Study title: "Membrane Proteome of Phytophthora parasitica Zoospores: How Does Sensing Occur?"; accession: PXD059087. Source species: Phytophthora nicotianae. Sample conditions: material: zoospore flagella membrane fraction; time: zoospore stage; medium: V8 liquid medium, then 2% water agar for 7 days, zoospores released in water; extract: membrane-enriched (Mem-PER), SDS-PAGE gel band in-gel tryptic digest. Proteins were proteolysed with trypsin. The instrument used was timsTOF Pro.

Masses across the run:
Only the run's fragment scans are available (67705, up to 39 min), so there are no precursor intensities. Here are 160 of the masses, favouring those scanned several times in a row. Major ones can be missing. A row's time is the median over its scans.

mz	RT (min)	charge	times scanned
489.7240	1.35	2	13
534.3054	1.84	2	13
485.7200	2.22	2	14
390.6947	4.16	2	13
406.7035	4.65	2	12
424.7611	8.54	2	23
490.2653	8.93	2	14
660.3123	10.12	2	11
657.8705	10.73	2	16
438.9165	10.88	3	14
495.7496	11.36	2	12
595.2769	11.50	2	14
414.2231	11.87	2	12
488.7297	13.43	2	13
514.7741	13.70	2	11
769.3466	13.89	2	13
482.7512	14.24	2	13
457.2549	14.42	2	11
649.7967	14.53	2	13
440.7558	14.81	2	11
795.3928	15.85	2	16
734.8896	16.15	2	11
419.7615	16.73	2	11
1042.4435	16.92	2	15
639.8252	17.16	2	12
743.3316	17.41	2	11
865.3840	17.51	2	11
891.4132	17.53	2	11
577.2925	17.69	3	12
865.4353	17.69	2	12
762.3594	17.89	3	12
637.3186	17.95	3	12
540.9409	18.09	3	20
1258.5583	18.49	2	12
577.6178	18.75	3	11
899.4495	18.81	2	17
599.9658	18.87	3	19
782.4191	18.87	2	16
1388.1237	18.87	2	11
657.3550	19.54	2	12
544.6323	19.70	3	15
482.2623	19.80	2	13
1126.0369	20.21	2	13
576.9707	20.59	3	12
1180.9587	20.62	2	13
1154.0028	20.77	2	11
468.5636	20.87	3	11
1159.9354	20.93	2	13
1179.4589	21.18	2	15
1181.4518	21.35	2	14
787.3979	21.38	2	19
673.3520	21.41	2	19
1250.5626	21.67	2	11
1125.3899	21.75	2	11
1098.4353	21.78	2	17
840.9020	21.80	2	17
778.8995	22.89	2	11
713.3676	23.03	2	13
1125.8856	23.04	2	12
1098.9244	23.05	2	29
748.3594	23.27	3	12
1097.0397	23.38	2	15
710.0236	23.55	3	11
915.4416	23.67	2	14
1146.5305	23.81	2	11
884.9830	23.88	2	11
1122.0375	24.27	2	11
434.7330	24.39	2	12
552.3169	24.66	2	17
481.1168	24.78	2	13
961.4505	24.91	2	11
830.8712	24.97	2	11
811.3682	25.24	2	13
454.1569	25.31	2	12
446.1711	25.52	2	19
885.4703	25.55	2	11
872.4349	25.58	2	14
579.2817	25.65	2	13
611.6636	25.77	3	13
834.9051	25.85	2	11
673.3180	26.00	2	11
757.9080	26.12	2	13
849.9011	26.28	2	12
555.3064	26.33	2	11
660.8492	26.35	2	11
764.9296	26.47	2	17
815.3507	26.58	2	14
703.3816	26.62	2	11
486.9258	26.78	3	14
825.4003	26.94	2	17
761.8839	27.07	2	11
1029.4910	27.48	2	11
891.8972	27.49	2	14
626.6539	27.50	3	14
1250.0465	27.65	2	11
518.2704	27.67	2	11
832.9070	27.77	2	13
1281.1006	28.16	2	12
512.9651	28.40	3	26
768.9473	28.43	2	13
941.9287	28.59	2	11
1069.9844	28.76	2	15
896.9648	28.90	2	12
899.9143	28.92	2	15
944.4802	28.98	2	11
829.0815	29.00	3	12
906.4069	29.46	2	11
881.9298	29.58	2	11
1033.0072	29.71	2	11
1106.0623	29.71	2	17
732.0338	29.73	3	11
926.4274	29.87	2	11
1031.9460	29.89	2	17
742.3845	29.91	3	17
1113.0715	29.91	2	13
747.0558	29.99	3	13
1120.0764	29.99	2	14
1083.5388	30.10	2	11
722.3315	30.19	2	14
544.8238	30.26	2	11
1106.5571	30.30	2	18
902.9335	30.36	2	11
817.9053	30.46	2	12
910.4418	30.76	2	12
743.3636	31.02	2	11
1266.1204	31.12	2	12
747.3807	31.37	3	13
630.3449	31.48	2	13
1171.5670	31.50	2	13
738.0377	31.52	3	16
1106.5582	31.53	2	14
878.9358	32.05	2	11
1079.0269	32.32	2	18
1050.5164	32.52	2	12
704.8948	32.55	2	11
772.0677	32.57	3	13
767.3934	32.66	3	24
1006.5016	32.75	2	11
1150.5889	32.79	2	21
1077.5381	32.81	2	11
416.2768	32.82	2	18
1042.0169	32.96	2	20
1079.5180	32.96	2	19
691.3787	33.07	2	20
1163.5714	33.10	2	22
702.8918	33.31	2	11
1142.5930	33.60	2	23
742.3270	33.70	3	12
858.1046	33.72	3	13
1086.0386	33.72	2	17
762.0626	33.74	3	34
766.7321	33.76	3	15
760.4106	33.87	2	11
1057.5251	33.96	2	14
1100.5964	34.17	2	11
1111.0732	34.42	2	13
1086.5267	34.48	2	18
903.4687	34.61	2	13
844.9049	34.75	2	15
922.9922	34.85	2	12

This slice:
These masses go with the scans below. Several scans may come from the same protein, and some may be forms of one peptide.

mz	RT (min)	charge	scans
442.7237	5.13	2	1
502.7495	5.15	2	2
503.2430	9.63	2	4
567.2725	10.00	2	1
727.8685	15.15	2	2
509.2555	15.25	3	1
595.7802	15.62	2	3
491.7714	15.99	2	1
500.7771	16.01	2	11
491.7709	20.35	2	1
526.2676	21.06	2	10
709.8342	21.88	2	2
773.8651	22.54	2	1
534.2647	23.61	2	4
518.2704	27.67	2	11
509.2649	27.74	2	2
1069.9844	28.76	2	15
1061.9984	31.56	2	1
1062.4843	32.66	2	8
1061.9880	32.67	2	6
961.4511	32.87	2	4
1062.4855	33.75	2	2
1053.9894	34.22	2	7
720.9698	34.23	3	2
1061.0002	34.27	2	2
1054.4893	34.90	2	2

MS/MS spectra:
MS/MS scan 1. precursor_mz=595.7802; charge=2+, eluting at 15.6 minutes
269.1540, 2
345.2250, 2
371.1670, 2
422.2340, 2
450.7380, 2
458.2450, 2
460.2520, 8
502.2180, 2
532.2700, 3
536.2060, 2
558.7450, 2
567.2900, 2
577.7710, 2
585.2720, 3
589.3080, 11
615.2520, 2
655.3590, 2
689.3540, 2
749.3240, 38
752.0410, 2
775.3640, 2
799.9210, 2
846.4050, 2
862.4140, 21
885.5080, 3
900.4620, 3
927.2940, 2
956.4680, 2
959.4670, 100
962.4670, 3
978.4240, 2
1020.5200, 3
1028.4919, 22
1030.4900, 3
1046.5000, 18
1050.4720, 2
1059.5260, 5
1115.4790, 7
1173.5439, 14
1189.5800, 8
Possible peptides:
* GSSPIC(+57.02)EDIGR - 0.99
From: mitochondrial processing peptidase (AM587_10010230, W2LCI8)
Ion assignments: 345.2250 -> y3 | 460.2520 -> y4 | 749.3240 -> y6 | 862.4140 -> y7 | 959.4670 -> y8 | 1046.5000 -> y9 | 1028.4919 -> y9-H2O

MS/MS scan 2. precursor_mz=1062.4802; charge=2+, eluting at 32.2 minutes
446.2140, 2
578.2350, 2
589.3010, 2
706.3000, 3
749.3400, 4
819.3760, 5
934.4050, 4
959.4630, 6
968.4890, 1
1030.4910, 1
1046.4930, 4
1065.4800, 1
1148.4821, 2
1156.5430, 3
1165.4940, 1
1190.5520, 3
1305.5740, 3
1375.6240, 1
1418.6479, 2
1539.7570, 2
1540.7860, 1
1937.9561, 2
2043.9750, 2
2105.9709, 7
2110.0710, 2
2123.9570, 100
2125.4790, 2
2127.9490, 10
Possible peptides:
* AN(+0.98)M(+15.99)LMQLDGSSPIC(+57.02)EDIGR - 0.60
* ANM(+15.99)LMQ(+0.98)LDGSSPIC(+57.02)EDIGR - 0.15
The fragments leave the site open.
From: mitochondrial processing peptidase (AM587_10010230, W2LCI8), if the peptide is right
Ion assignments (best match): 589.3010 -> y5 | 959.4630 -> y8 | 1046.4930 -> y9 | 1190.5520 -> y11 | 1305.5740 -> y12 | 1418.6479 -> y13 | 578.2350 -> b5 | 706.3000 -> b6 | 819.3760 -> b7 | 934.4050 -> b8 | 1165.4940 -> b11 | 1375.6240 -> b13 | 1148.4821 -> b11-NH3 | 2123.9570 -> prec

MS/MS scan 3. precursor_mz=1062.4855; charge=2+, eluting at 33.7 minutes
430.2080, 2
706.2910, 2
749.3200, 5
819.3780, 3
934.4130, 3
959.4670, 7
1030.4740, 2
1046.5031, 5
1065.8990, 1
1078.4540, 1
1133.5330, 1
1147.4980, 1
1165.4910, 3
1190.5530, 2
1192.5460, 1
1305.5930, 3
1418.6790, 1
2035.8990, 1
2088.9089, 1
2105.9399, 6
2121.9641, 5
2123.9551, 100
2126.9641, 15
Compared with scan 1, this peptide measures about 933.41 Da heavier. Shared peaks include that scan's y6, y8 and y9.
Possible peptides:
* ANMLM(+15.99)Q(+0.98)LDGSSPIC(+57.02)EDIGR - 0.65
* AN(+0.98)MLM(+15.99)QLDGSSPIC(+57.02)EDIGR - 0.15
* ANM(+15.99)LMQ(+0.98)LDGSSPIC(+57.02)EDIGR - 0.10
The fragments leave the site open.
From: mitochondrial processing peptidase (AM587_10010230, W2LCI8)
Ion assignments (best match): 749.3200 -> y6 | 959.4670 -> y8 | 1046.5031 -> y9 | 1133.5330 -> y10 | 1190.5530 -> y11 | 1305.5930 -> y12 | 1418.6790 -> y13 | 430.2080 -> b4 | 706.2910 -> b6 | 819.3780 -> b7 | 934.4130 -> b8 | 1078.4540 -> b10 | 1165.4910 -> b11 | 2035.8990 -> y18-NH3 | 1147.4980 -> b11-H2O | 1030.4740 -> prec-CH4SO^2+ | 2123.9551 -> prec

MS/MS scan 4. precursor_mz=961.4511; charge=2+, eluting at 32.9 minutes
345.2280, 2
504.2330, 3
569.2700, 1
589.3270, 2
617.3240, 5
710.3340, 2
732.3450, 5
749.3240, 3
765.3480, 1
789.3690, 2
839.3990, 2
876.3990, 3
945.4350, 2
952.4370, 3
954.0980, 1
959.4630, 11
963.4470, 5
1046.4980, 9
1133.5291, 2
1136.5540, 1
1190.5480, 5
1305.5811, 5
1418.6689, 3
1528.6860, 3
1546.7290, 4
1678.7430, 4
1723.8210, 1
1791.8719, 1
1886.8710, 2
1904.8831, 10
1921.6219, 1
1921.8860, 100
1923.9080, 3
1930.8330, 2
Against scan 1, the neutral mass is about 731.34 Da heavier. The peaks in common include scan 1's y3, y6, y8 and y9.
Possible peptides:
* MLMQLDGSSPIC(+57.02)EDIGR - 0.99
From: mitochondrial processing peptidase (AM587_10010230, W2LCI8)
Ion assignments: 345.2280 -> y3 | 749.3240 -> y6 | 959.4630 -> y8 | 1046.4980 -> y9 | 1133.5291 -> y10 | 1190.5480 -> y11 | 1305.5811 -> y12 | 1418.6689 -> y13 | 1546.7290 -> y14 | 504.2330 -> b4 | 617.3240 -> b5 | 732.3450 -> b6 | 789.3690 -> b7 | 876.3990 -> b8 | 1528.6860 -> y14-H2O | 765.3480 -> y14-NH3^2+ | 945.4350 -> b9-H2O | 589.3270 -> a5 | 952.4370 -> prec-H2O^2+ | 1921.8860 -> prec

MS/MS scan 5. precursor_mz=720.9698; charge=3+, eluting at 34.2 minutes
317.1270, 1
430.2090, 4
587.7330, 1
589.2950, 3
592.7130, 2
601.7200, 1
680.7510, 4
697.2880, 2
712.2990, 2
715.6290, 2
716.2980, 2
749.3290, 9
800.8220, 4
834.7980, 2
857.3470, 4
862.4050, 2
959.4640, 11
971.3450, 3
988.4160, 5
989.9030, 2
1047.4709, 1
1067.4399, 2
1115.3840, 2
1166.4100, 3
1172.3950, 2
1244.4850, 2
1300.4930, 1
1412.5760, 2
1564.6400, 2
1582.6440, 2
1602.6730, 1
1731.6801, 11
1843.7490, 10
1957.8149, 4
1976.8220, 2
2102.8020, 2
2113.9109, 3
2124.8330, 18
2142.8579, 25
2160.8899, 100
Possible peptides:
* ANMLM(+15.99)QLDGSSPIC(+57.02)EDIGR, carrying a calcium ion in place of two protons (+37.947 Da) at an undetermined site - 0.40
From: mitochondrial processing peptidase (AM587_10010230, W2LCI8), if the peptide is right
Ion assignments: 589.2950 -> y5 | 749.3290 -> y6 | 862.4050 -> y7 | 959.4640 -> y8 | 1731.6801 -> y15 | 988.4160 -> y17^2+ | 697.2880 -> y18^3+ | 317.1270 -> b3 | 430.2090 -> b4 | 971.3450 -> b8 | 1412.5760 -> b13 | 857.3470 -> y15-H2O^2+ | 1957.8149 -> y17-H2O | 2160.8899 -> prec

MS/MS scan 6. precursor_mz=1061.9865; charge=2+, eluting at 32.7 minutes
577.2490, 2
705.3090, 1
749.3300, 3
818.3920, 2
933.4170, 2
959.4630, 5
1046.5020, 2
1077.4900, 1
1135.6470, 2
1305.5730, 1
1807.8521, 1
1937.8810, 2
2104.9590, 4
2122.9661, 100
Compared with scan 4, the neutral mass is about 201.07 Da heavier. The peaks in common include that scan's y6, y8, y9 and y12. Moved by the same mass: scan 4's b4 to 705.3090 (b6 here), b5 to 818.3920 (b7 here), b6 to 933.4170 (b8 here).
Possible peptides:
* ANMLM(+15.99)QLDGSSPIC(+57.02)EDIGR - 0.60
* ANM(+15.99)LMQLDGSSPIC(+57.02)EDIGR - 0.30
The fragments leave the site open.
From: mitochondrial processing peptidase (AM587_10010230, W2LCI8)
Ion assignments (best match): 749.3300 -> y6 | 959.4630 -> y8 | 1046.5020 -> y9 | 1305.5730 -> y12 | 1937.8810 -> y17 | 577.2490 -> b5 | 705.3090 -> b6 | 818.3920 -> b7 | 933.4170 -> b8 | 2122.9661 -> prec

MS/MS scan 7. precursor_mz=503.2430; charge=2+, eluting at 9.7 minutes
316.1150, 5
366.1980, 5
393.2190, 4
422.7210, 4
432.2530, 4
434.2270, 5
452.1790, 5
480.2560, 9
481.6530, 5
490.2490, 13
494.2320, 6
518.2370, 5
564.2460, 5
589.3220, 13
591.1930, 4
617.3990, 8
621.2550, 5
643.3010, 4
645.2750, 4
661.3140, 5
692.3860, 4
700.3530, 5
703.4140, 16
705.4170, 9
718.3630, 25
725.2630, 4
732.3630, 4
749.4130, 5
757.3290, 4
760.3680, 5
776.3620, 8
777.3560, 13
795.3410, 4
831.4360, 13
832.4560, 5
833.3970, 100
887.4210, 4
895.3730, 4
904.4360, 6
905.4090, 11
Possible peptides:
* TADEVIN(+0.98)DK - 0.90
From: mitochondrial processing peptidase (AM587_10010230, W2LCI8)
Ion assignments: 490.2490 -> y4 | 589.3220 -> y5 | 718.3630 -> y6 | 833.3970 -> y7 | 904.4360 -> y8 | 700.3530 -> y6-H2O | 494.2320 -> prec-H2O^2+ | 316.1150 -> ADE internal

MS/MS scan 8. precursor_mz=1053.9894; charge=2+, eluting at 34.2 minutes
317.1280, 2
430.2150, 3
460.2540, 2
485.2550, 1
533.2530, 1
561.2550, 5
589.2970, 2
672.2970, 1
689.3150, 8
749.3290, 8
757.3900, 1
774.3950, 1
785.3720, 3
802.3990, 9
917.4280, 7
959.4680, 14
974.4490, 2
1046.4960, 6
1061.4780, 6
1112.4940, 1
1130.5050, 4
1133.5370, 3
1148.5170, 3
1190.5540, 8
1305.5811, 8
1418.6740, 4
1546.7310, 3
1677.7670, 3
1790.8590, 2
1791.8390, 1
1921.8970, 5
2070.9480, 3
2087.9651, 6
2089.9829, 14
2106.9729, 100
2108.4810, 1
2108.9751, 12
Against scan 4, the neutral mass is about 185.08 Da heavier. Recurring here: scan 4's y6, y8, y9, y10, y11, y12, y13 and y14. Moved by the same mass: that scan's b4 to 689.3150 (b6 here), b5 to 802.3990 (b7 here), b6 to 917.4280 (b8 here), b7 to 974.4490 (b9 here), b8 to 1061.4780 (b10 here).
Possible peptides:
* ANMLMQLDGSSPIC(+57.02)EDIGR - 0.99
From: mitochondrial processing peptidase (AM587_10010230, W2LCI8)
Ion assignments: 460.2540 -> y4 | 589.2970 -> y5 | 749.3290 -> y6 | 959.4680 -> y8 | 1046.4960 -> y9 | 1133.5370 -> y10 | 1190.5540 -> y11 | 1305.5811 -> y12 | 1418.6740 -> y13 | 1546.7310 -> y14 | 1677.7670 -> y15 | 1790.8590 -> y16 | 1921.8970 -> y17 | 317.1280 -> b3 | 430.2150 -> b4 | 561.2550 -> b5 | 689.3150 -> b6 | 802.3990 -> b7 | 917.4280 -> b8 | 974.4490 -> b9 | 1061.4780 -> b10 | 1148.5170 -> b11 | 785.3720 -> b7-NH3 | 1130.5050 -> b11-H2O | 2106.9729 -> prec

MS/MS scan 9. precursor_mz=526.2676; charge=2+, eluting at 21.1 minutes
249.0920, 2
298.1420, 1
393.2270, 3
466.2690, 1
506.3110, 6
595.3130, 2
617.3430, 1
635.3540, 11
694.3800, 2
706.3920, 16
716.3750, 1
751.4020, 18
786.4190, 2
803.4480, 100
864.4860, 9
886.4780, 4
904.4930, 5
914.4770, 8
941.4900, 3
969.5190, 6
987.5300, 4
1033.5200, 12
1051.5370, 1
Possible peptides:
* M(+15.99)TPAEIFAR - 0.99
From: mitochondrial processing peptidase (AM587_10010230, W2LCI8)
Ion assignments: 393.2270 -> y3 | 506.3110 -> y4 | 635.3540 -> y5 | 706.3920 -> y6 | 803.4480 -> y7 | 904.4930 -> y8 | 249.0920 -> b2 | 617.3430 -> y5-H2O | 786.4190 -> y7-NH3 | 886.4780 -> y8-H2O | 595.3130 -> b6-CH4SO | 1051.5370 -> prec | 298.1420 -> PAE internal

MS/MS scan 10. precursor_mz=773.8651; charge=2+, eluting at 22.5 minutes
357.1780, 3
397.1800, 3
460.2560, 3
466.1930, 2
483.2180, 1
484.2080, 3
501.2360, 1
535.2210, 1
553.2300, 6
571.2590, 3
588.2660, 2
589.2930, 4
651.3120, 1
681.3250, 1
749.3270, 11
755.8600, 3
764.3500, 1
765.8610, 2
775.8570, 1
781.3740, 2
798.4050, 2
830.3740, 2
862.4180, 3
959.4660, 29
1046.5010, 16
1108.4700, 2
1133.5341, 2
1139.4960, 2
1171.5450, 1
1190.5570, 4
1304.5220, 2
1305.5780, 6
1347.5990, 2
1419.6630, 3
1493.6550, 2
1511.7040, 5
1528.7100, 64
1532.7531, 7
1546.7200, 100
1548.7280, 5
Compared with scan 1, the neutral mass is about 356.17 Da heavier. The peaks in common include scan 1's y4, y6, y7, y8 and y9.
Possible peptides:
* QLDGSSPIC(+57.02)EDIGR - 0.99
From: mitochondrial processing peptidase (AM587_10010230, W2LCI8)
Ion assignments: 460.2560 -> y4 | 589.2930 -> y5 | 749.3270 -> y6 | 862.4180 -> y7 | 959.4660 -> y8 | 1046.5010 -> y9 | 1133.5341 -> y10 | 1190.5570 -> y11 | 1305.5780 -> y12 | 357.1780 -> b3 | 501.2360 -> b5 | 588.2660 -> b6 | 798.4050 -> b8 | 397.1800 -> b4-NH3 | 483.2180 -> b5-H2O | 484.2080 -> b5-NH3 | 781.3740 -> b8-NH3 | 1546.7200 -> prec

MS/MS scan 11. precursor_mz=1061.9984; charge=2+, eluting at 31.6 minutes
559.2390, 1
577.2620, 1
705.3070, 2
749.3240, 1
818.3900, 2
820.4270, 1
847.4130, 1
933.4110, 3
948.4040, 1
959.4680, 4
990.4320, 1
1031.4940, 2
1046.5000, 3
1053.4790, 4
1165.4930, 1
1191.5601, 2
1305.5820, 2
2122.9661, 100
Compared with scan 8, the neutral mass is about 16.02 Da heavier. Recurring here: scan 8's y6, y8, y9 and y12.
Possible peptides:
* ANMLM(+15.99)QLDGSSPIC(+57.02)EDIGR - 0.50
* ANM(+15.99)LMQLDGSSPIC(+57.02)EDIGR - 0.40
The fragments leave the site open.
From: mitochondrial processing peptidase (AM587_10010230, W2LCI8)
Ion assignments (best match): 749.3240 -> y6 | 959.4680 -> y8 | 1046.5000 -> y9 | 1305.5820 -> y12 | 705.3070 -> b6 | 818.3900 -> b7 | 933.4110 -> b8 | 990.4320 -> b9 | 559.2390 -> b5-H2O | 1053.4790 -> prec-NH3^2+ | 2122.9661 -> prec

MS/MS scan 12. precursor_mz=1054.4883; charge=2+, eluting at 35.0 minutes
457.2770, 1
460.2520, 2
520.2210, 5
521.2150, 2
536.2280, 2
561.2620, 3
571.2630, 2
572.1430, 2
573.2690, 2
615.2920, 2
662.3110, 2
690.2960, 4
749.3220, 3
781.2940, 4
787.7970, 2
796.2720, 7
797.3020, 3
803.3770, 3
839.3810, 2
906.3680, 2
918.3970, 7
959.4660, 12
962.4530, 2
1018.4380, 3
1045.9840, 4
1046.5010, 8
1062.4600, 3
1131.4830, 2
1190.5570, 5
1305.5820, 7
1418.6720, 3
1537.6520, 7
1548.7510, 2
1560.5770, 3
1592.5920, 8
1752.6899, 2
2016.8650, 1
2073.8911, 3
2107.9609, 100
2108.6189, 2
Against scan 8, the neutral mass is about 1.00 Da heavier. The peaks in common include that scan's y4, y6, y8, y9, y11, y12 and y13. Shifted by that mass: scan 8's b6 to 690.2960, b10 to 1062.4600.
Possible peptides:
* AN(+0.98)MLMQLDGSSPIC(+57.02)EDIGR - 0.50
* ANMLMQ(+0.98)LDGSSPIC(+57.02)EDIGR - 0.35
The fragments leave the site open.
From: mitochondrial processing peptidase (AM587_10010230, W2LCI8)
Ion assignments (best match): 460.2520 -> y4 | 749.3220 -> y6 | 959.4660 -> y8 | 1046.5010 -> y9 | 1190.5570 -> y11 | 1305.5820 -> y12 | 1418.6720 -> y13 | 839.3810 -> y15^2+ | 690.2960 -> b6 | 803.3770 -> b7 | 918.3970 -> b8 | 1062.4600 -> b10 | 1131.4830 -> b11-H2O | 1045.9840 -> prec-NH3^2+ | 2107.9609 -> prec

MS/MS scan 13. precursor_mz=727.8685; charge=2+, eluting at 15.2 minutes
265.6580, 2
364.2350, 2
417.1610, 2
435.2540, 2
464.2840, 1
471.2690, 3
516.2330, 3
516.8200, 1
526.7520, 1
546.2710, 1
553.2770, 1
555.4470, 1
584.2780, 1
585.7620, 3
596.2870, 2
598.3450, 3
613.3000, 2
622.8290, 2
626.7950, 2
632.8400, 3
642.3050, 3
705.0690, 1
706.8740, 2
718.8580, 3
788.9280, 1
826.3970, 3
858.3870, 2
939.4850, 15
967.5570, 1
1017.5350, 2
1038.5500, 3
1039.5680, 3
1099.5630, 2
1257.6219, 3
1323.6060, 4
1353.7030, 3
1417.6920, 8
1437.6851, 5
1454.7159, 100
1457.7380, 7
Possible peptides:
* TADEVINDKEHAL - 0.99
From: mitochondrial processing peptidase (AM587_10010230, W2LCI8)
Ion assignments: 826.3970 -> y7 | 939.4850 -> y8 | 1038.5500 -> y9 | 417.1610 -> b4 | 516.2330 -> b5 | 858.3870 -> b8 | 626.7950 -> b11^2+ | 1323.6060 -> b12 | 718.8580 -> prec-H2O^2+ | 1454.7159 -> prec

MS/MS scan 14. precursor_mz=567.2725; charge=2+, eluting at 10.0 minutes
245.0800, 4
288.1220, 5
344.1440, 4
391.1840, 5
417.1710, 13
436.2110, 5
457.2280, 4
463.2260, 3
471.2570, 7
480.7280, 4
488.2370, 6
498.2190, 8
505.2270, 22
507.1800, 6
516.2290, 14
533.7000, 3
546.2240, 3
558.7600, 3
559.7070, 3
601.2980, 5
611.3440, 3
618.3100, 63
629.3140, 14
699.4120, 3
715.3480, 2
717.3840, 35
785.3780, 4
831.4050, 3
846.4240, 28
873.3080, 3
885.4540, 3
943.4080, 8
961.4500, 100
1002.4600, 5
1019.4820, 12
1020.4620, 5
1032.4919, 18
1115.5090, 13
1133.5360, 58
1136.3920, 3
Against scan 7, the neutral mass is about 128.06 Da heavier. Shifted by that mass: scan 7's y4 to 618.3100 (y5 here), y5 to 717.3840 (y6 here), y6 to 846.4240 (y7 here), y7 to 961.4500 (y8 here), y8 to 1032.4919 (y9 here).
Possible peptides:
* TADEVINDKE - 0.99
From: mitochondrial processing peptidase (AM587_10010230, W2LCI8)
Ion assignments: 391.1840 -> y3 | 505.2270 -> y4 | 618.3100 -> y5 | 717.3840 -> y6 | 846.4240 -> y7 | 961.4500 -> y8 | 1032.4919 -> y9 | 288.1220 -> b3 | 516.2290 -> b5 | 629.3140 -> b6 | 498.2190 -> b5-H2O | 488.2370 -> a5 | 558.7600 -> prec-NH3^2+ | 1133.5360 -> prec | 245.0800 -> DE internal | 344.1440 -> DEV internal | 457.2280 -> DEVI internal | 471.2570 -> INDK internal

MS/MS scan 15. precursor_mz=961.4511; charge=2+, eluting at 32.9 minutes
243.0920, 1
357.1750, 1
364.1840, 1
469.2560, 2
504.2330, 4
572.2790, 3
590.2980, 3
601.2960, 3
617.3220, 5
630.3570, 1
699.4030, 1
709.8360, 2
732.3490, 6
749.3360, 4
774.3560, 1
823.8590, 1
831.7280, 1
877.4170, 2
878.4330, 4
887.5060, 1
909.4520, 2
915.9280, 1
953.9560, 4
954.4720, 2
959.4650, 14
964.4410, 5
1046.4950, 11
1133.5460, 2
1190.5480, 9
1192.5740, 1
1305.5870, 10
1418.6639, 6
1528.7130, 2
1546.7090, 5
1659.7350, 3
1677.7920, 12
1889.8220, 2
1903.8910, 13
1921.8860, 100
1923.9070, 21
The same precursor as scan 4 and at about the same time. Shared peaks include that scan's y6, y8, y9, y10, y11, y12, y13 and y14.
Possible peptides:
* MLMQLDGSSPIC(+57.02)EDIGR - 0.99
From: mitochondrial processing peptidase (AM587_10010230, W2LCI8)
Ion assignments: 749.3360 -> y6 | 959.4650 -> y8 | 1046.4950 -> y9 | 1133.5460 -> y10 | 1190.5480 -> y11 | 1305.5870 -> y12 | 1418.6639 -> y13 | 709.8360 -> y13^2+ | 1546.7090 -> y14 | 504.2330 -> b4 | 617.3220 -> b5 | 732.3490 -> b6 | 1528.7130 -> y14-H2O | 1659.7350 -> y15-H2O | 1921.8860 -> prec

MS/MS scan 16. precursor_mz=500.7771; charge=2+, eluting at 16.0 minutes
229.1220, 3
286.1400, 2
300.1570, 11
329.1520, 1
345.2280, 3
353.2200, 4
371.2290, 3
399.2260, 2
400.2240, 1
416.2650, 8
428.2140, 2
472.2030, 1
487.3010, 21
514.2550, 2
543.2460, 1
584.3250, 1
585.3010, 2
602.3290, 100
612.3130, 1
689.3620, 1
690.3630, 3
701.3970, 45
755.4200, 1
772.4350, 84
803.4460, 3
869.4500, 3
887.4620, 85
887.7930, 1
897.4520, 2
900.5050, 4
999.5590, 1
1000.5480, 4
Possible peptides:
* IDAVDAAAVR - 0.99
From: mitochondrial processing peptidase (AM587_10010230, W2LCI8)
Ion assignments: 345.2280 -> y3 | 416.2650 -> y4 | 487.3010 -> y5 | 602.3290 -> y6 | 701.3970 -> y7 | 772.4350 -> y8 | 887.4620 -> y9 | 229.1220 -> b2 | 300.1570 -> b3 | 399.2260 -> b4 | 514.2550 -> b5 | 585.3010 -> y6-NH3 | 869.4500 -> y9-H2O | 371.2290 -> a4 | 1000.5480 -> prec | 286.1400 -> DAV internal

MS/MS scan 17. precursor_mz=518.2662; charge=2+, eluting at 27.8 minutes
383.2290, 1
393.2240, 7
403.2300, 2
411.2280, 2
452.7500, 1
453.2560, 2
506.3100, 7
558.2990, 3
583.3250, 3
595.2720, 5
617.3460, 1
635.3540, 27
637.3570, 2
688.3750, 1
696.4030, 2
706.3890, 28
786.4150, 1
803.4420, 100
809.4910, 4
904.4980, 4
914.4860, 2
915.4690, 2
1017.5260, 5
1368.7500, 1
Against scan 9, the neutral mass is about 16.00 Da lighter. Shared peaks include scan 9's y3, y4, y5, y6, y7 and y8.
Possible peptides:
* MTPAEIFAR - 0.99
From: mitochondrial processing peptidase (AM587_10010230, W2LCI8)
Ion assignments: 393.2240 -> y3 | 506.3100 -> y4 | 635.3540 -> y5 | 706.3890 -> y6 | 803.4420 -> y7 | 904.4980 -> y8 | 452.7500 -> y8^2+ | 617.3460 -> y5-H2O | 688.3750 -> y6-H2O | 786.4150 -> y7-NH3 | 411.2280 -> PAEI internal

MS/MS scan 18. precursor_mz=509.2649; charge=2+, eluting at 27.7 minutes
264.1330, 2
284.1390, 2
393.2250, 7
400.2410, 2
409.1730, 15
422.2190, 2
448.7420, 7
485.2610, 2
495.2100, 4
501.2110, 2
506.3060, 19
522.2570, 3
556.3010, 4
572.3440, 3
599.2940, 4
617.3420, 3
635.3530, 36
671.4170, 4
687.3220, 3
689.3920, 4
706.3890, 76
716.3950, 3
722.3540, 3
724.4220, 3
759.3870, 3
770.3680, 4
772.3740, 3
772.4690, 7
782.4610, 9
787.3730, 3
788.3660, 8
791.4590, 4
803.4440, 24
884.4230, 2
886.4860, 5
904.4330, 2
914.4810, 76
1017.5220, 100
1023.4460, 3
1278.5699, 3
Compared with scan 17, the neutral mass is about 18.00 Da lighter. The peaks in common include that scan's y3, y4, y5, y6 and y7. Shifted by that mass: that scan's y8 to 886.4860.
Possible peptides:
* MT(-18.01)PAEIFAR - 0.90
From: mitochondrial processing peptidase (AM587_10010230, W2LCI8)
Ion assignments: 393.2250 -> y3 | 506.3060 -> y4 | 635.3530 -> y5 | 706.3890 -> y6 | 803.4440 -> y7 | 886.4860 -> y8 | 772.3740 -> b7 | 617.3420 -> y5-H2O | 284.1390 -> a3 | 1017.5220 -> prec

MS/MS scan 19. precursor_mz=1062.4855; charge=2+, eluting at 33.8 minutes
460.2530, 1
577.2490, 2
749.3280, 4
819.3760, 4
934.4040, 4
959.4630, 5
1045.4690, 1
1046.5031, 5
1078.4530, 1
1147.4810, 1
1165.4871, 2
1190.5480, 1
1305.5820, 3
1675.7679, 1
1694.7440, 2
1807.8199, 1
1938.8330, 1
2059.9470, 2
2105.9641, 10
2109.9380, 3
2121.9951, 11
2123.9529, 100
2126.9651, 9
Compared with scan 8, this peptide measures about 16.99 Da heavier. Shared peaks include scan 8's y4, y6, y8, y9, y11 and y12. Shifted by that mass: that scan's b7 to 819.3760, b8 to 934.4040, b10 to 1078.4530, b11 to 1165.4871, y15 to 1694.7440.
Possible peptides:
* ANMLM(+15.99)Q(+0.98)LDGSSPIC(+57.02)EDIGR - 0.95
From: mitochondrial processing peptidase (AM587_10010230, W2LCI8)
Ion assignments: 460.2530 -> y4 | 749.3280 -> y6 | 959.4630 -> y8 | 1046.5031 -> y9 | 1190.5480 -> y11 | 1305.5820 -> y12 | 1694.7440 -> y15 | 1807.8199 -> y16 | 577.2490 -> b5 | 819.3760 -> b7 | 934.4040 -> b8 | 1078.4530 -> b10 | 1165.4871 -> b11 | 1147.4810 -> b11-H2O | 2123.9529 -> prec

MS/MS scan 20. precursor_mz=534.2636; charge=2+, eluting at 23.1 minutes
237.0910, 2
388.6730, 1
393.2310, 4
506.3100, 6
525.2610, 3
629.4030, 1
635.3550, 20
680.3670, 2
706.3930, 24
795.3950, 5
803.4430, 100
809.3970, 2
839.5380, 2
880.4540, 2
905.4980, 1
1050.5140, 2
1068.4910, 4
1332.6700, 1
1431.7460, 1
Against scan 17, this peptide measures about 31.99 Da heavier. The peaks in common include scan 17's y3, y4, y5, y6 and y7.
Possible peptides:
* M(+31.99)TPAEIFAR - 0.90
From: mitochondrial processing peptidase (AM587_10010230, W2LCI8)
Ion assignments: 393.2310 -> y3 | 506.3100 -> y4 | 635.3550 -> y5 | 706.3930 -> y6 | 803.4430 -> y7 | 237.0910 -> a2 | 525.2610 -> prec-H2O^2+

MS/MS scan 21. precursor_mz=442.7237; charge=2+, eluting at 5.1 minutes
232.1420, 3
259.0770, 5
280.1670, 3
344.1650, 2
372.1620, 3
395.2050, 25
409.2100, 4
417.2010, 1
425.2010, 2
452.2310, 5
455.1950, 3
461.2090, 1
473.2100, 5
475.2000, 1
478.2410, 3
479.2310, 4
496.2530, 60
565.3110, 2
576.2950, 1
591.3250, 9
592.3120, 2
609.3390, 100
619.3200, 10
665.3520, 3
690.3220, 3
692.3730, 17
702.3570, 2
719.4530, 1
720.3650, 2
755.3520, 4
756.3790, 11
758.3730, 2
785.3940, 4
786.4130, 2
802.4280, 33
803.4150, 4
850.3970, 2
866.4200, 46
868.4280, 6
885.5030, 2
Possible peptides:
* QM(+15.99)LTYGR - 0.99
From: mitochondrial processing peptidase (AM587_10010230, W2LCI8)
Ion assignments: 232.1420 -> y2 | 395.2050 -> y3 | 496.2530 -> y4 | 609.3390 -> y5 | 756.3790 -> y6 | 478.2410 -> y4-H2O | 479.2310 -> y4-NH3 | 591.3250 -> y5-H2O | 592.3120 -> y5-NH3 | 692.3730 -> y6-CH4SO | 259.0770 -> b2-NH3 | 372.1620 -> b3-NH3 | 473.2100 -> b4-NH3

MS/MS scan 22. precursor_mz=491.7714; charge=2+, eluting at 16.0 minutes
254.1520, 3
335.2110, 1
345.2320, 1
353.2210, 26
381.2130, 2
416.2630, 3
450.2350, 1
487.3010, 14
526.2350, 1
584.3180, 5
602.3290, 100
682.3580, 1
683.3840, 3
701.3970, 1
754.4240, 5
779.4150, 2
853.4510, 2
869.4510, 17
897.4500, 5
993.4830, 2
Against scan 16, the neutral mass is about 18.01 Da lighter. Recurring here: that scan's y4, y5, y6 and y7. Shifted by that mass: scan 16's b4 to 381.2130, y9 to 869.4510.
Possible peptides:
* ID(-18.01)AVDAAAVR - 0.55
* IDAVD(-18.01)AAAVR - 0.05
The fragments leave the site open.
From: mitochondrial processing peptidase (AM587_10010230, W2LCI8), if the peptide is right
Ion assignments (best match): 416.2630 -> y4 | 487.3010 -> y5 | 602.3290 -> y6 | 701.3970 -> y7 | 869.4510 -> y9 | 381.2130 -> b4 | 584.3180 -> y6-H2O | 683.3840 -> y7-H2O | 754.4240 -> y8-H2O | 254.1520 -> a3 | 353.2210 -> a4

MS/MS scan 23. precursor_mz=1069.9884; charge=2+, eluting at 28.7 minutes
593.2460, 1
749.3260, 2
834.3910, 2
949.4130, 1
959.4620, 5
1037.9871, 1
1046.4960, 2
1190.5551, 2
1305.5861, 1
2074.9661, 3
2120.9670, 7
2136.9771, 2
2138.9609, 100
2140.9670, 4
Relative to scan 19, this peptide measures about 15.01 Da heavier. Recurring here: scan 19's y6, y8, y9, y11 and y12. Shifted by that mass: scan 19's b7 to 834.3910, b8 to 949.4130.
Possible peptides:
* ANM(+15.99)LM(+15.99)QLDGSSPIC(+57.02)EDIGR - 0.90
From: mitochondrial processing peptidase (AM587_10010230, W2LCI8)
Ion assignments: 749.3260 -> y6 | 959.4620 -> y8 | 1046.4960 -> y9 | 1190.5551 -> y11 | 1305.5861 -> y12 | 593.2460 -> b5 | 834.3910 -> b7 | 949.4130 -> b8 | 1037.9871 -> prec-CH4SO^2+ | 2138.9609 -> prec

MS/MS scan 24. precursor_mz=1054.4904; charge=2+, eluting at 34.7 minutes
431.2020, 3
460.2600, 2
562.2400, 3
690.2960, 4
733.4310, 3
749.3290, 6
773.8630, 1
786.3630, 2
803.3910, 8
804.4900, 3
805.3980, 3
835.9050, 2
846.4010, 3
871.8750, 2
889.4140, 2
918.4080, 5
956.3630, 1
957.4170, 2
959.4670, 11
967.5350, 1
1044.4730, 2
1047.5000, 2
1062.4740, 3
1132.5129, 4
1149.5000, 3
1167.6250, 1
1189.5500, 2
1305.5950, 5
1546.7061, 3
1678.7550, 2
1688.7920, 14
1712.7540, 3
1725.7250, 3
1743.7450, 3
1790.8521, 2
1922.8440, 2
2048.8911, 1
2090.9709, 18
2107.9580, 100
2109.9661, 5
Compared with scan 8, the neutral mass is about 1.00 Da heavier. Recurring here: scan 8's y4, y6, y8, y12, y14 and y16. Shifted by that mass: scan 8's b7 to 803.3910, b10 to 1062.4740, b11 to 1149.5000.
Possible peptides:
* AN(+0.98)MLMQLDGSSPIC(+57.02)EDIGR - 0.95
From: mitochondrial processing peptidase (AM587_10010230, W2LCI8)
Ion assignments: 460.2600 -> y4 | 749.3290 -> y6 | 959.4670 -> y8 | 1305.5950 -> y12 | 1546.7061 -> y14 | 773.8630 -> y14^2+ | 1790.8521 -> y16 | 431.2020 -> b4 | 562.2400 -> b5 | 690.2960 -> b6 | 803.3910 -> b7 | 918.4080 -> b8 | 1062.4740 -> b10 | 1149.5000 -> b11 | 786.3630 -> b7-NH3 | 957.4170 -> b9-H2O | 1044.4730 -> b10-H2O | 2107.9580 -> prec

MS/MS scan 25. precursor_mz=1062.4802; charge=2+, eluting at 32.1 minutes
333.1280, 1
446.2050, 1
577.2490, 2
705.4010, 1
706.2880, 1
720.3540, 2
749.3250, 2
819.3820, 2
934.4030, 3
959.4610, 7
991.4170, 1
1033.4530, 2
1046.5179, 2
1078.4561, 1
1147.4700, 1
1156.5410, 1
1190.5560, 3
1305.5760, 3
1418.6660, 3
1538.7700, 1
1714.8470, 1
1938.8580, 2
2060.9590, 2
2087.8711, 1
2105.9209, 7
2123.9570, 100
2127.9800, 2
Same precursor as scan 19, but 2 min earlier. A modification may sit on another residue here, which would move the fragments between the two sites. Shared peaks include that scan's b5, b7, b8, b10, y6, y8, y11 and y12.
Possible peptides:
* ANM(+15.99)LMQ(+0.98)LDGSSPIC(+57.02)EDIGR - 0.95
From: mitochondrial processing peptidase (AM587_10010230, W2LCI8)
Ion assignments: 749.3250 -> y6 | 959.4610 -> y8 | 1190.5560 -> y11 | 1305.5760 -> y12 | 1418.6660 -> y13 | 1938.8580 -> y17 | 333.1280 -> b3 | 446.2050 -> b4 | 577.2490 -> b5 | 706.2880 -> b6 | 819.3820 -> b7 | 934.4030 -> b8 | 991.4170 -> b9 | 1078.4561 -> b10 | 1147.4700 -> b11-H2O | 2123.9570 -> prec

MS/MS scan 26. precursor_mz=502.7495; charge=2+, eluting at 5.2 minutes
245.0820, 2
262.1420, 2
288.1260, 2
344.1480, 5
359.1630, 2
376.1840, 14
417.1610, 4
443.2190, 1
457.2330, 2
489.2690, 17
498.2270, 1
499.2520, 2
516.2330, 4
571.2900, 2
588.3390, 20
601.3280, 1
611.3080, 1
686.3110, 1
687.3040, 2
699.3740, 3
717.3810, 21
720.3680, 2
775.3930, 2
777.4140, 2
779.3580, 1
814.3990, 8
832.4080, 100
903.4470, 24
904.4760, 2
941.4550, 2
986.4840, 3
Compared with scan 7, the neutral mass is about 0.99 Da lighter. Shifted by that mass: scan 7's y4 to 489.2690, y5 to 588.3390, y6 to 717.3810, y7 to 832.4080, y8 to 903.4470.
Possible peptides:
* TADEVINDK - 0.99
From: mitochondrial processing peptidase (AM587_10010230, W2LCI8)
Ion assignments: 262.1420 -> y2 | 376.1840 -> y3 | 489.2690 -> y4 | 588.3390 -> y5 | 717.3810 -> y6 | 832.4080 -> y7 | 903.4470 -> y8 | 417.1610 -> b4 | 516.2330 -> b5 | 699.3740 -> y6-H2O | 814.3990 -> y7-H2O | 443.2190 -> y8-H2O^2+ | 498.2270 -> b5-H2O | 611.3080 -> b6-H2O | 344.1480 -> DEV internal | 457.2330 -> DEVI internal

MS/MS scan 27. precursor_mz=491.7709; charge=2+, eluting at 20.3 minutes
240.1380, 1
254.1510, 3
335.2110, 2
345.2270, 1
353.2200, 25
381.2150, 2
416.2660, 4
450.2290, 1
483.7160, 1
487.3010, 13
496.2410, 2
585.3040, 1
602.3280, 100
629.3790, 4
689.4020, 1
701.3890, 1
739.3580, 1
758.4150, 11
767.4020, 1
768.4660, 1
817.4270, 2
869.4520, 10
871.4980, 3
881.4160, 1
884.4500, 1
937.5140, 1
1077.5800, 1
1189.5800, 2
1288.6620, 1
Compared with scan 16, the neutral mass is about 18.01 Da lighter. Recurring here: that scan's y3, y4, y5, y6 and y7. Moved by the same mass: scan 16's b4 to 381.2150, b5 to 496.2410, y9 to 869.4520.
Possible peptides:
* ID(-18.01)AVDAAAVR - 0.90
From: mitochondrial processing peptidase (AM587_10010230, W2LCI8)
Ion assignments: 345.2270 -> y3 | 416.2660 -> y4 | 487.3010 -> y5 | 602.3280 -> y6 | 701.3890 -> y7 | 869.4520 -> y9 | 381.2150 -> b4 | 496.2410 -> b5 | 585.3040 -> y6-NH3 | 254.1510 -> a3 | 353.2200 -> a4

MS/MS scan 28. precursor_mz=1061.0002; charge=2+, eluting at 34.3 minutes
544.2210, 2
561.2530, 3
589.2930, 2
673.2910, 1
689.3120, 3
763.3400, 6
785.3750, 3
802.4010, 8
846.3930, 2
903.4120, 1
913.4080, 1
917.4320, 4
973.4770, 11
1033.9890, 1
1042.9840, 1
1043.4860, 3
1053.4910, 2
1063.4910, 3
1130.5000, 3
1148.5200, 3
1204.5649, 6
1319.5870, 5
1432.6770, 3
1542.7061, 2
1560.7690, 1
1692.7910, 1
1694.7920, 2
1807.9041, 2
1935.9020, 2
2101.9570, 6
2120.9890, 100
Compared with scan 8, the neutral mass is about 14.02 Da heavier. Shared peaks include that scan's b5, b6, b7, b8, b11 and y5. Moved by the same mass: scan 8's y6 to 763.3400, y8 to 973.4770, y11 to 1204.5649, y12 to 1319.5870, y13 to 1432.6770.
Possible peptides:
* ANMLMQLDGSSPIC(+71.04)EDIGR - 0.90
From: mitochondrial processing peptidase (AM587_10010230, W2LCI8)
Ion assignments: 589.2930 -> y5 | 763.3400 -> y6 | 973.4770 -> y8 | 1204.5649 -> y11 | 1319.5870 -> y12 | 1432.6770 -> y13 | 846.3930 -> y15^2+ | 1935.9020 -> y17 | 561.2530 -> b5 | 689.3120 -> b6 | 802.4010 -> b7 | 917.4320 -> b8 | 1148.5200 -> b11 | 1043.4860 -> y9-NH3 | 1542.7061 -> y14-H2O | 544.2210 -> b5-NH3 | 785.3750 -> b7-NH3 | 1130.5000 -> b11-H2O | 2120.9890 -> prec

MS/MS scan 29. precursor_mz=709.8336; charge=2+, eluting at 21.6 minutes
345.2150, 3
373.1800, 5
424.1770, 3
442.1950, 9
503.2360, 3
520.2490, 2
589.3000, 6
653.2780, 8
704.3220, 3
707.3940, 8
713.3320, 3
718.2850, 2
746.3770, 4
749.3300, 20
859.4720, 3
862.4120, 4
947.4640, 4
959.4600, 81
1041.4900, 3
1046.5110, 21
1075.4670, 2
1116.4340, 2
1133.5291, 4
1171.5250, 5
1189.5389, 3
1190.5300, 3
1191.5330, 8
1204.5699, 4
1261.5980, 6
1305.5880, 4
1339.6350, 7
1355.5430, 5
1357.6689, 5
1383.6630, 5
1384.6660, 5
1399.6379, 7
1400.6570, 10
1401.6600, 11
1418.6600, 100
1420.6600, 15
Relative to scan 10, this peptide measures about 128.06 Da lighter. Recurring here: scan 10's y5, y6, y7, y8, y9, y10 and y12.
Possible peptides:
* LDGSSPIC(+57.02)EDIGR - 0.99
From: mitochondrial processing peptidase (AM587_10010230, W2LCI8)
Ion assignments: 589.3000 -> y5 | 749.3300 -> y6 | 862.4120 -> y7 | 959.4600 -> y8 | 1046.5110 -> y9 | 1133.5291 -> y10 | 1190.5300 -> y11 | 1305.5880 -> y12 | 653.2780 -> y12^2+ | 442.1950 -> b5-H2O | 1418.6600 -> prec

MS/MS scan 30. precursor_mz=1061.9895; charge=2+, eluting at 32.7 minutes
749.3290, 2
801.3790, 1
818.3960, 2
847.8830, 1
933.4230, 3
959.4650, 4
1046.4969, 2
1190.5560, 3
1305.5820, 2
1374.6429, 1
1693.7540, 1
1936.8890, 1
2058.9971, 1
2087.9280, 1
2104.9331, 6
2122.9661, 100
Compared with scan 23, the neutral mass is about 16.00 Da lighter. Recurring here: that scan's y6, y8, y9, y11 and y12. Moved by the same mass: scan 23's b7 to 818.3960, b8 to 933.4230.
Possible peptides:
* ANMLM(+15.99)QLDGSSPIC(+57.02)EDIGR - 0.80
* ANM(+15.99)LMQLDGSSPIC(+57.02)EDIGR - 0.10
The fragments leave the site open.
From: mitochondrial processing peptidase (AM587_10010230, W2LCI8)
Ion assignments (best match): 749.3290 -> y6 | 959.4650 -> y8 | 1046.4969 -> y9 | 1190.5560 -> y11 | 1305.5820 -> y12 | 1693.7540 -> y15 | 818.3960 -> b7 | 933.4230 -> b8 | 1374.6429 -> b13 | 2122.9661 -> prec

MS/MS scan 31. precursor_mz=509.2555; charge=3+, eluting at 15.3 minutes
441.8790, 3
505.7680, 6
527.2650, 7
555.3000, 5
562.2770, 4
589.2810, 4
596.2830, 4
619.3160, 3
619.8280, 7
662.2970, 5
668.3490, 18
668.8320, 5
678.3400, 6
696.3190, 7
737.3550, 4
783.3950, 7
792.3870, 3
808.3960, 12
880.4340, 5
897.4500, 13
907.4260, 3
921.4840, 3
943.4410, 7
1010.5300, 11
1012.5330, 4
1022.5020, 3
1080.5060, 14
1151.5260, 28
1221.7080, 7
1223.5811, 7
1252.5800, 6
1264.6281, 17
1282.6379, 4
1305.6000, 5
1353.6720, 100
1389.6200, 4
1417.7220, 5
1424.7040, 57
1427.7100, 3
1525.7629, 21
Against scan 14, the neutral mass is about 392.21 Da heavier. Moved by the same mass: scan 14's y3 to 783.3950 (y7 here), y4 to 897.4500 (y8 here), y5 to 1010.5300 (y9 here), y8 to 1353.6720 (y12 here), y9 to 1424.7040 (y13 here).
Possible peptides:
* TADEVINDKEHALA - 0.99
From: mitochondrial processing peptidase (AM587_10010230, W2LCI8)
Ion assignments: 783.3950 -> y7 | 897.4500 -> y8 | 1010.5300 -> y9 | 505.7680 -> y9^2+ | 555.3000 -> y10^2+ | 619.8280 -> y11^2+ | 1353.6720 -> y12 | 1424.7040 -> y13 | 1252.5800 -> b11 | 668.8320 -> y12-NH3^2+ | 1305.6000 -> b12-H2O

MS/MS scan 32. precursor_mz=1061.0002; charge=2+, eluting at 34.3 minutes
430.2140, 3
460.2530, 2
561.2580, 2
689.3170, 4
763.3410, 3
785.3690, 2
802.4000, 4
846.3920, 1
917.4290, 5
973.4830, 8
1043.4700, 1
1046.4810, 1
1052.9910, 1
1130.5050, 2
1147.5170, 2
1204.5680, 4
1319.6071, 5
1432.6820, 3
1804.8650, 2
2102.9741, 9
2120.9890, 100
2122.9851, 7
The same precursor as scan 28 and at about the same time. The peaks in common include scan 28's b7, b8, y6, y8, y11, y12, y13 and y15^2+.
Possible peptides:
* ANMLMQLDGSSPIC(+71.04)EDIGR - 0.70
From: mitochondrial processing peptidase (AM587_10010230, W2LCI8), if the peptide is right
Ion assignments: 460.2530 -> y4 | 763.3410 -> y6 | 973.4830 -> y8 | 1204.5680 -> y11 | 1319.6071 -> y12 | 1432.6820 -> y13 | 846.3920 -> y15^2+ | 1804.8650 -> y16 | 430.2140 -> b4 | 561.2580 -> b5 | 689.3170 -> b6 | 802.4000 -> b7 | 917.4290 -> b8 | 785.3690 -> b7-NH3 | 1043.4700 -> b10-H2O | 1130.5050 -> b11-H2O | 2120.9890 -> prec

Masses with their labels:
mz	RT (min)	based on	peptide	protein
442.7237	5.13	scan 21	QM(+15.99)LTYGR	mitochondrial processing peptidase (W2LCI8)
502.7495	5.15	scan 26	TADEVINDK	mitochondrial processing peptidase (W2LCI8)
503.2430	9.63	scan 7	TADEVIN(+0.98)DK	mitochondrial processing peptidase (W2LCI8)
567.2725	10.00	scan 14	TADEVINDKE	mitochondrial processing peptidase (W2LCI8)
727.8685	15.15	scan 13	TADEVINDKEHAL	mitochondrial processing peptidase (W2LCI8)
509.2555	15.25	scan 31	TADEVINDKEHALA	mitochondrial processing peptidase (W2LCI8)
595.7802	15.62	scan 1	GSSPIC(+57.02)EDIGR	mitochondrial processing peptidase (W2LCI8)
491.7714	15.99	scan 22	ID(-18.01)AVDAAAVR (uncertain)	mitochondrial processing peptidase (W2LCI8), if the peptide is right
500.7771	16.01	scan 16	IDAVDAAAVR	mitochondrial processing peptidase (W2LCI8)
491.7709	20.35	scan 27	ID(-18.01)AVDAAAVR	mitochondrial processing peptidase (W2LCI8)
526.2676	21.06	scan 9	M(+15.99)TPAEIFAR	mitochondrial processing peptidase (W2LCI8)
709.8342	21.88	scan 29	LDGSSPIC(+57.02)EDIGR	mitochondrial processing peptidase (W2LCI8)
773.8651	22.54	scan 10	QLDGSSPIC(+57.02)EDIGR	mitochondrial processing peptidase (W2LCI8)
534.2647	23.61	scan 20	M(+31.99)TPAEIFAR	mitochondrial processing peptidase (W2LCI8)
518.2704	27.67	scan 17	MTPAEIFAR	mitochondrial processing peptidase (W2LCI8)
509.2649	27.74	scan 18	MT(-18.01)PAEIFAR	mitochondrial processing peptidase (W2LCI8)
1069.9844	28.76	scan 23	ANM(+15.99)LM(+15.99)QLDGSSPIC(+57.02)EDIGR	mitochondrial processing peptidase (W2LCI8)
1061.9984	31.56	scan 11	ANMLM(+15.99)QLDGSSPIC(+57.02)EDIGR (site uncertain)	mitochondrial processing peptidase (W2LCI8)
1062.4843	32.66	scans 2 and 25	ANM(+15.99)LMQ(+0.98)LDGSSPIC(+57.02)EDIGR	mitochondrial processing peptidase (W2LCI8)
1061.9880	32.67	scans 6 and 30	ANMLM(+15.99)QLDGSSPIC(+57.02)EDIGR (site uncertain)	mitochondrial processing peptidase (W2LCI8)
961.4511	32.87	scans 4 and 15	MLMQLDGSSPIC(+57.02)EDIGR	mitochondrial processing peptidase (W2LCI8)
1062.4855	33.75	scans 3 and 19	ANMLM(+15.99)Q(+0.98)LDGSSPIC(+57.02)EDIGR	mitochondrial processing peptidase (W2LCI8)
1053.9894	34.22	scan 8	ANMLMQLDGSSPIC(+57.02)EDIGR	mitochondrial processing peptidase (W2LCI8)
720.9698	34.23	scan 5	ANMLM(+15.99)QLDGSSPIC(+57.02)EDIGR with a calcium ion in place of two protons (+37.947 Da) (unlocalised) (only a guess)	mitochondrial processing peptidase (W2LCI8), if the peptide is right
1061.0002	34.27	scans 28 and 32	ANMLMQLDGSSPIC(+71.04)EDIGR	mitochondrial processing peptidase (W2LCI8)
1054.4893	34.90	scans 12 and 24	AN(+0.98)MLMQLDGSSPIC(+57.02)EDIGR	mitochondrial processing peptidase (W2LCI8)

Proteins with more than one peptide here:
- Scans 1, 3, 4, 6, 7, 8, 9, 10, 11, 12, 13, 14, 15, 16, 17, 18, 19, 20, 21, 23, 24, 25, 26, 27, 28, 29, 30 and 31: 12 peptides of mitochondrial processing peptidase (AM587_10010230, W2LCI8). These scans cover residues 383-408, 410-428 and 430-443 of its 466 residues. Scans 2, 5, 22 and 32 may belong here too.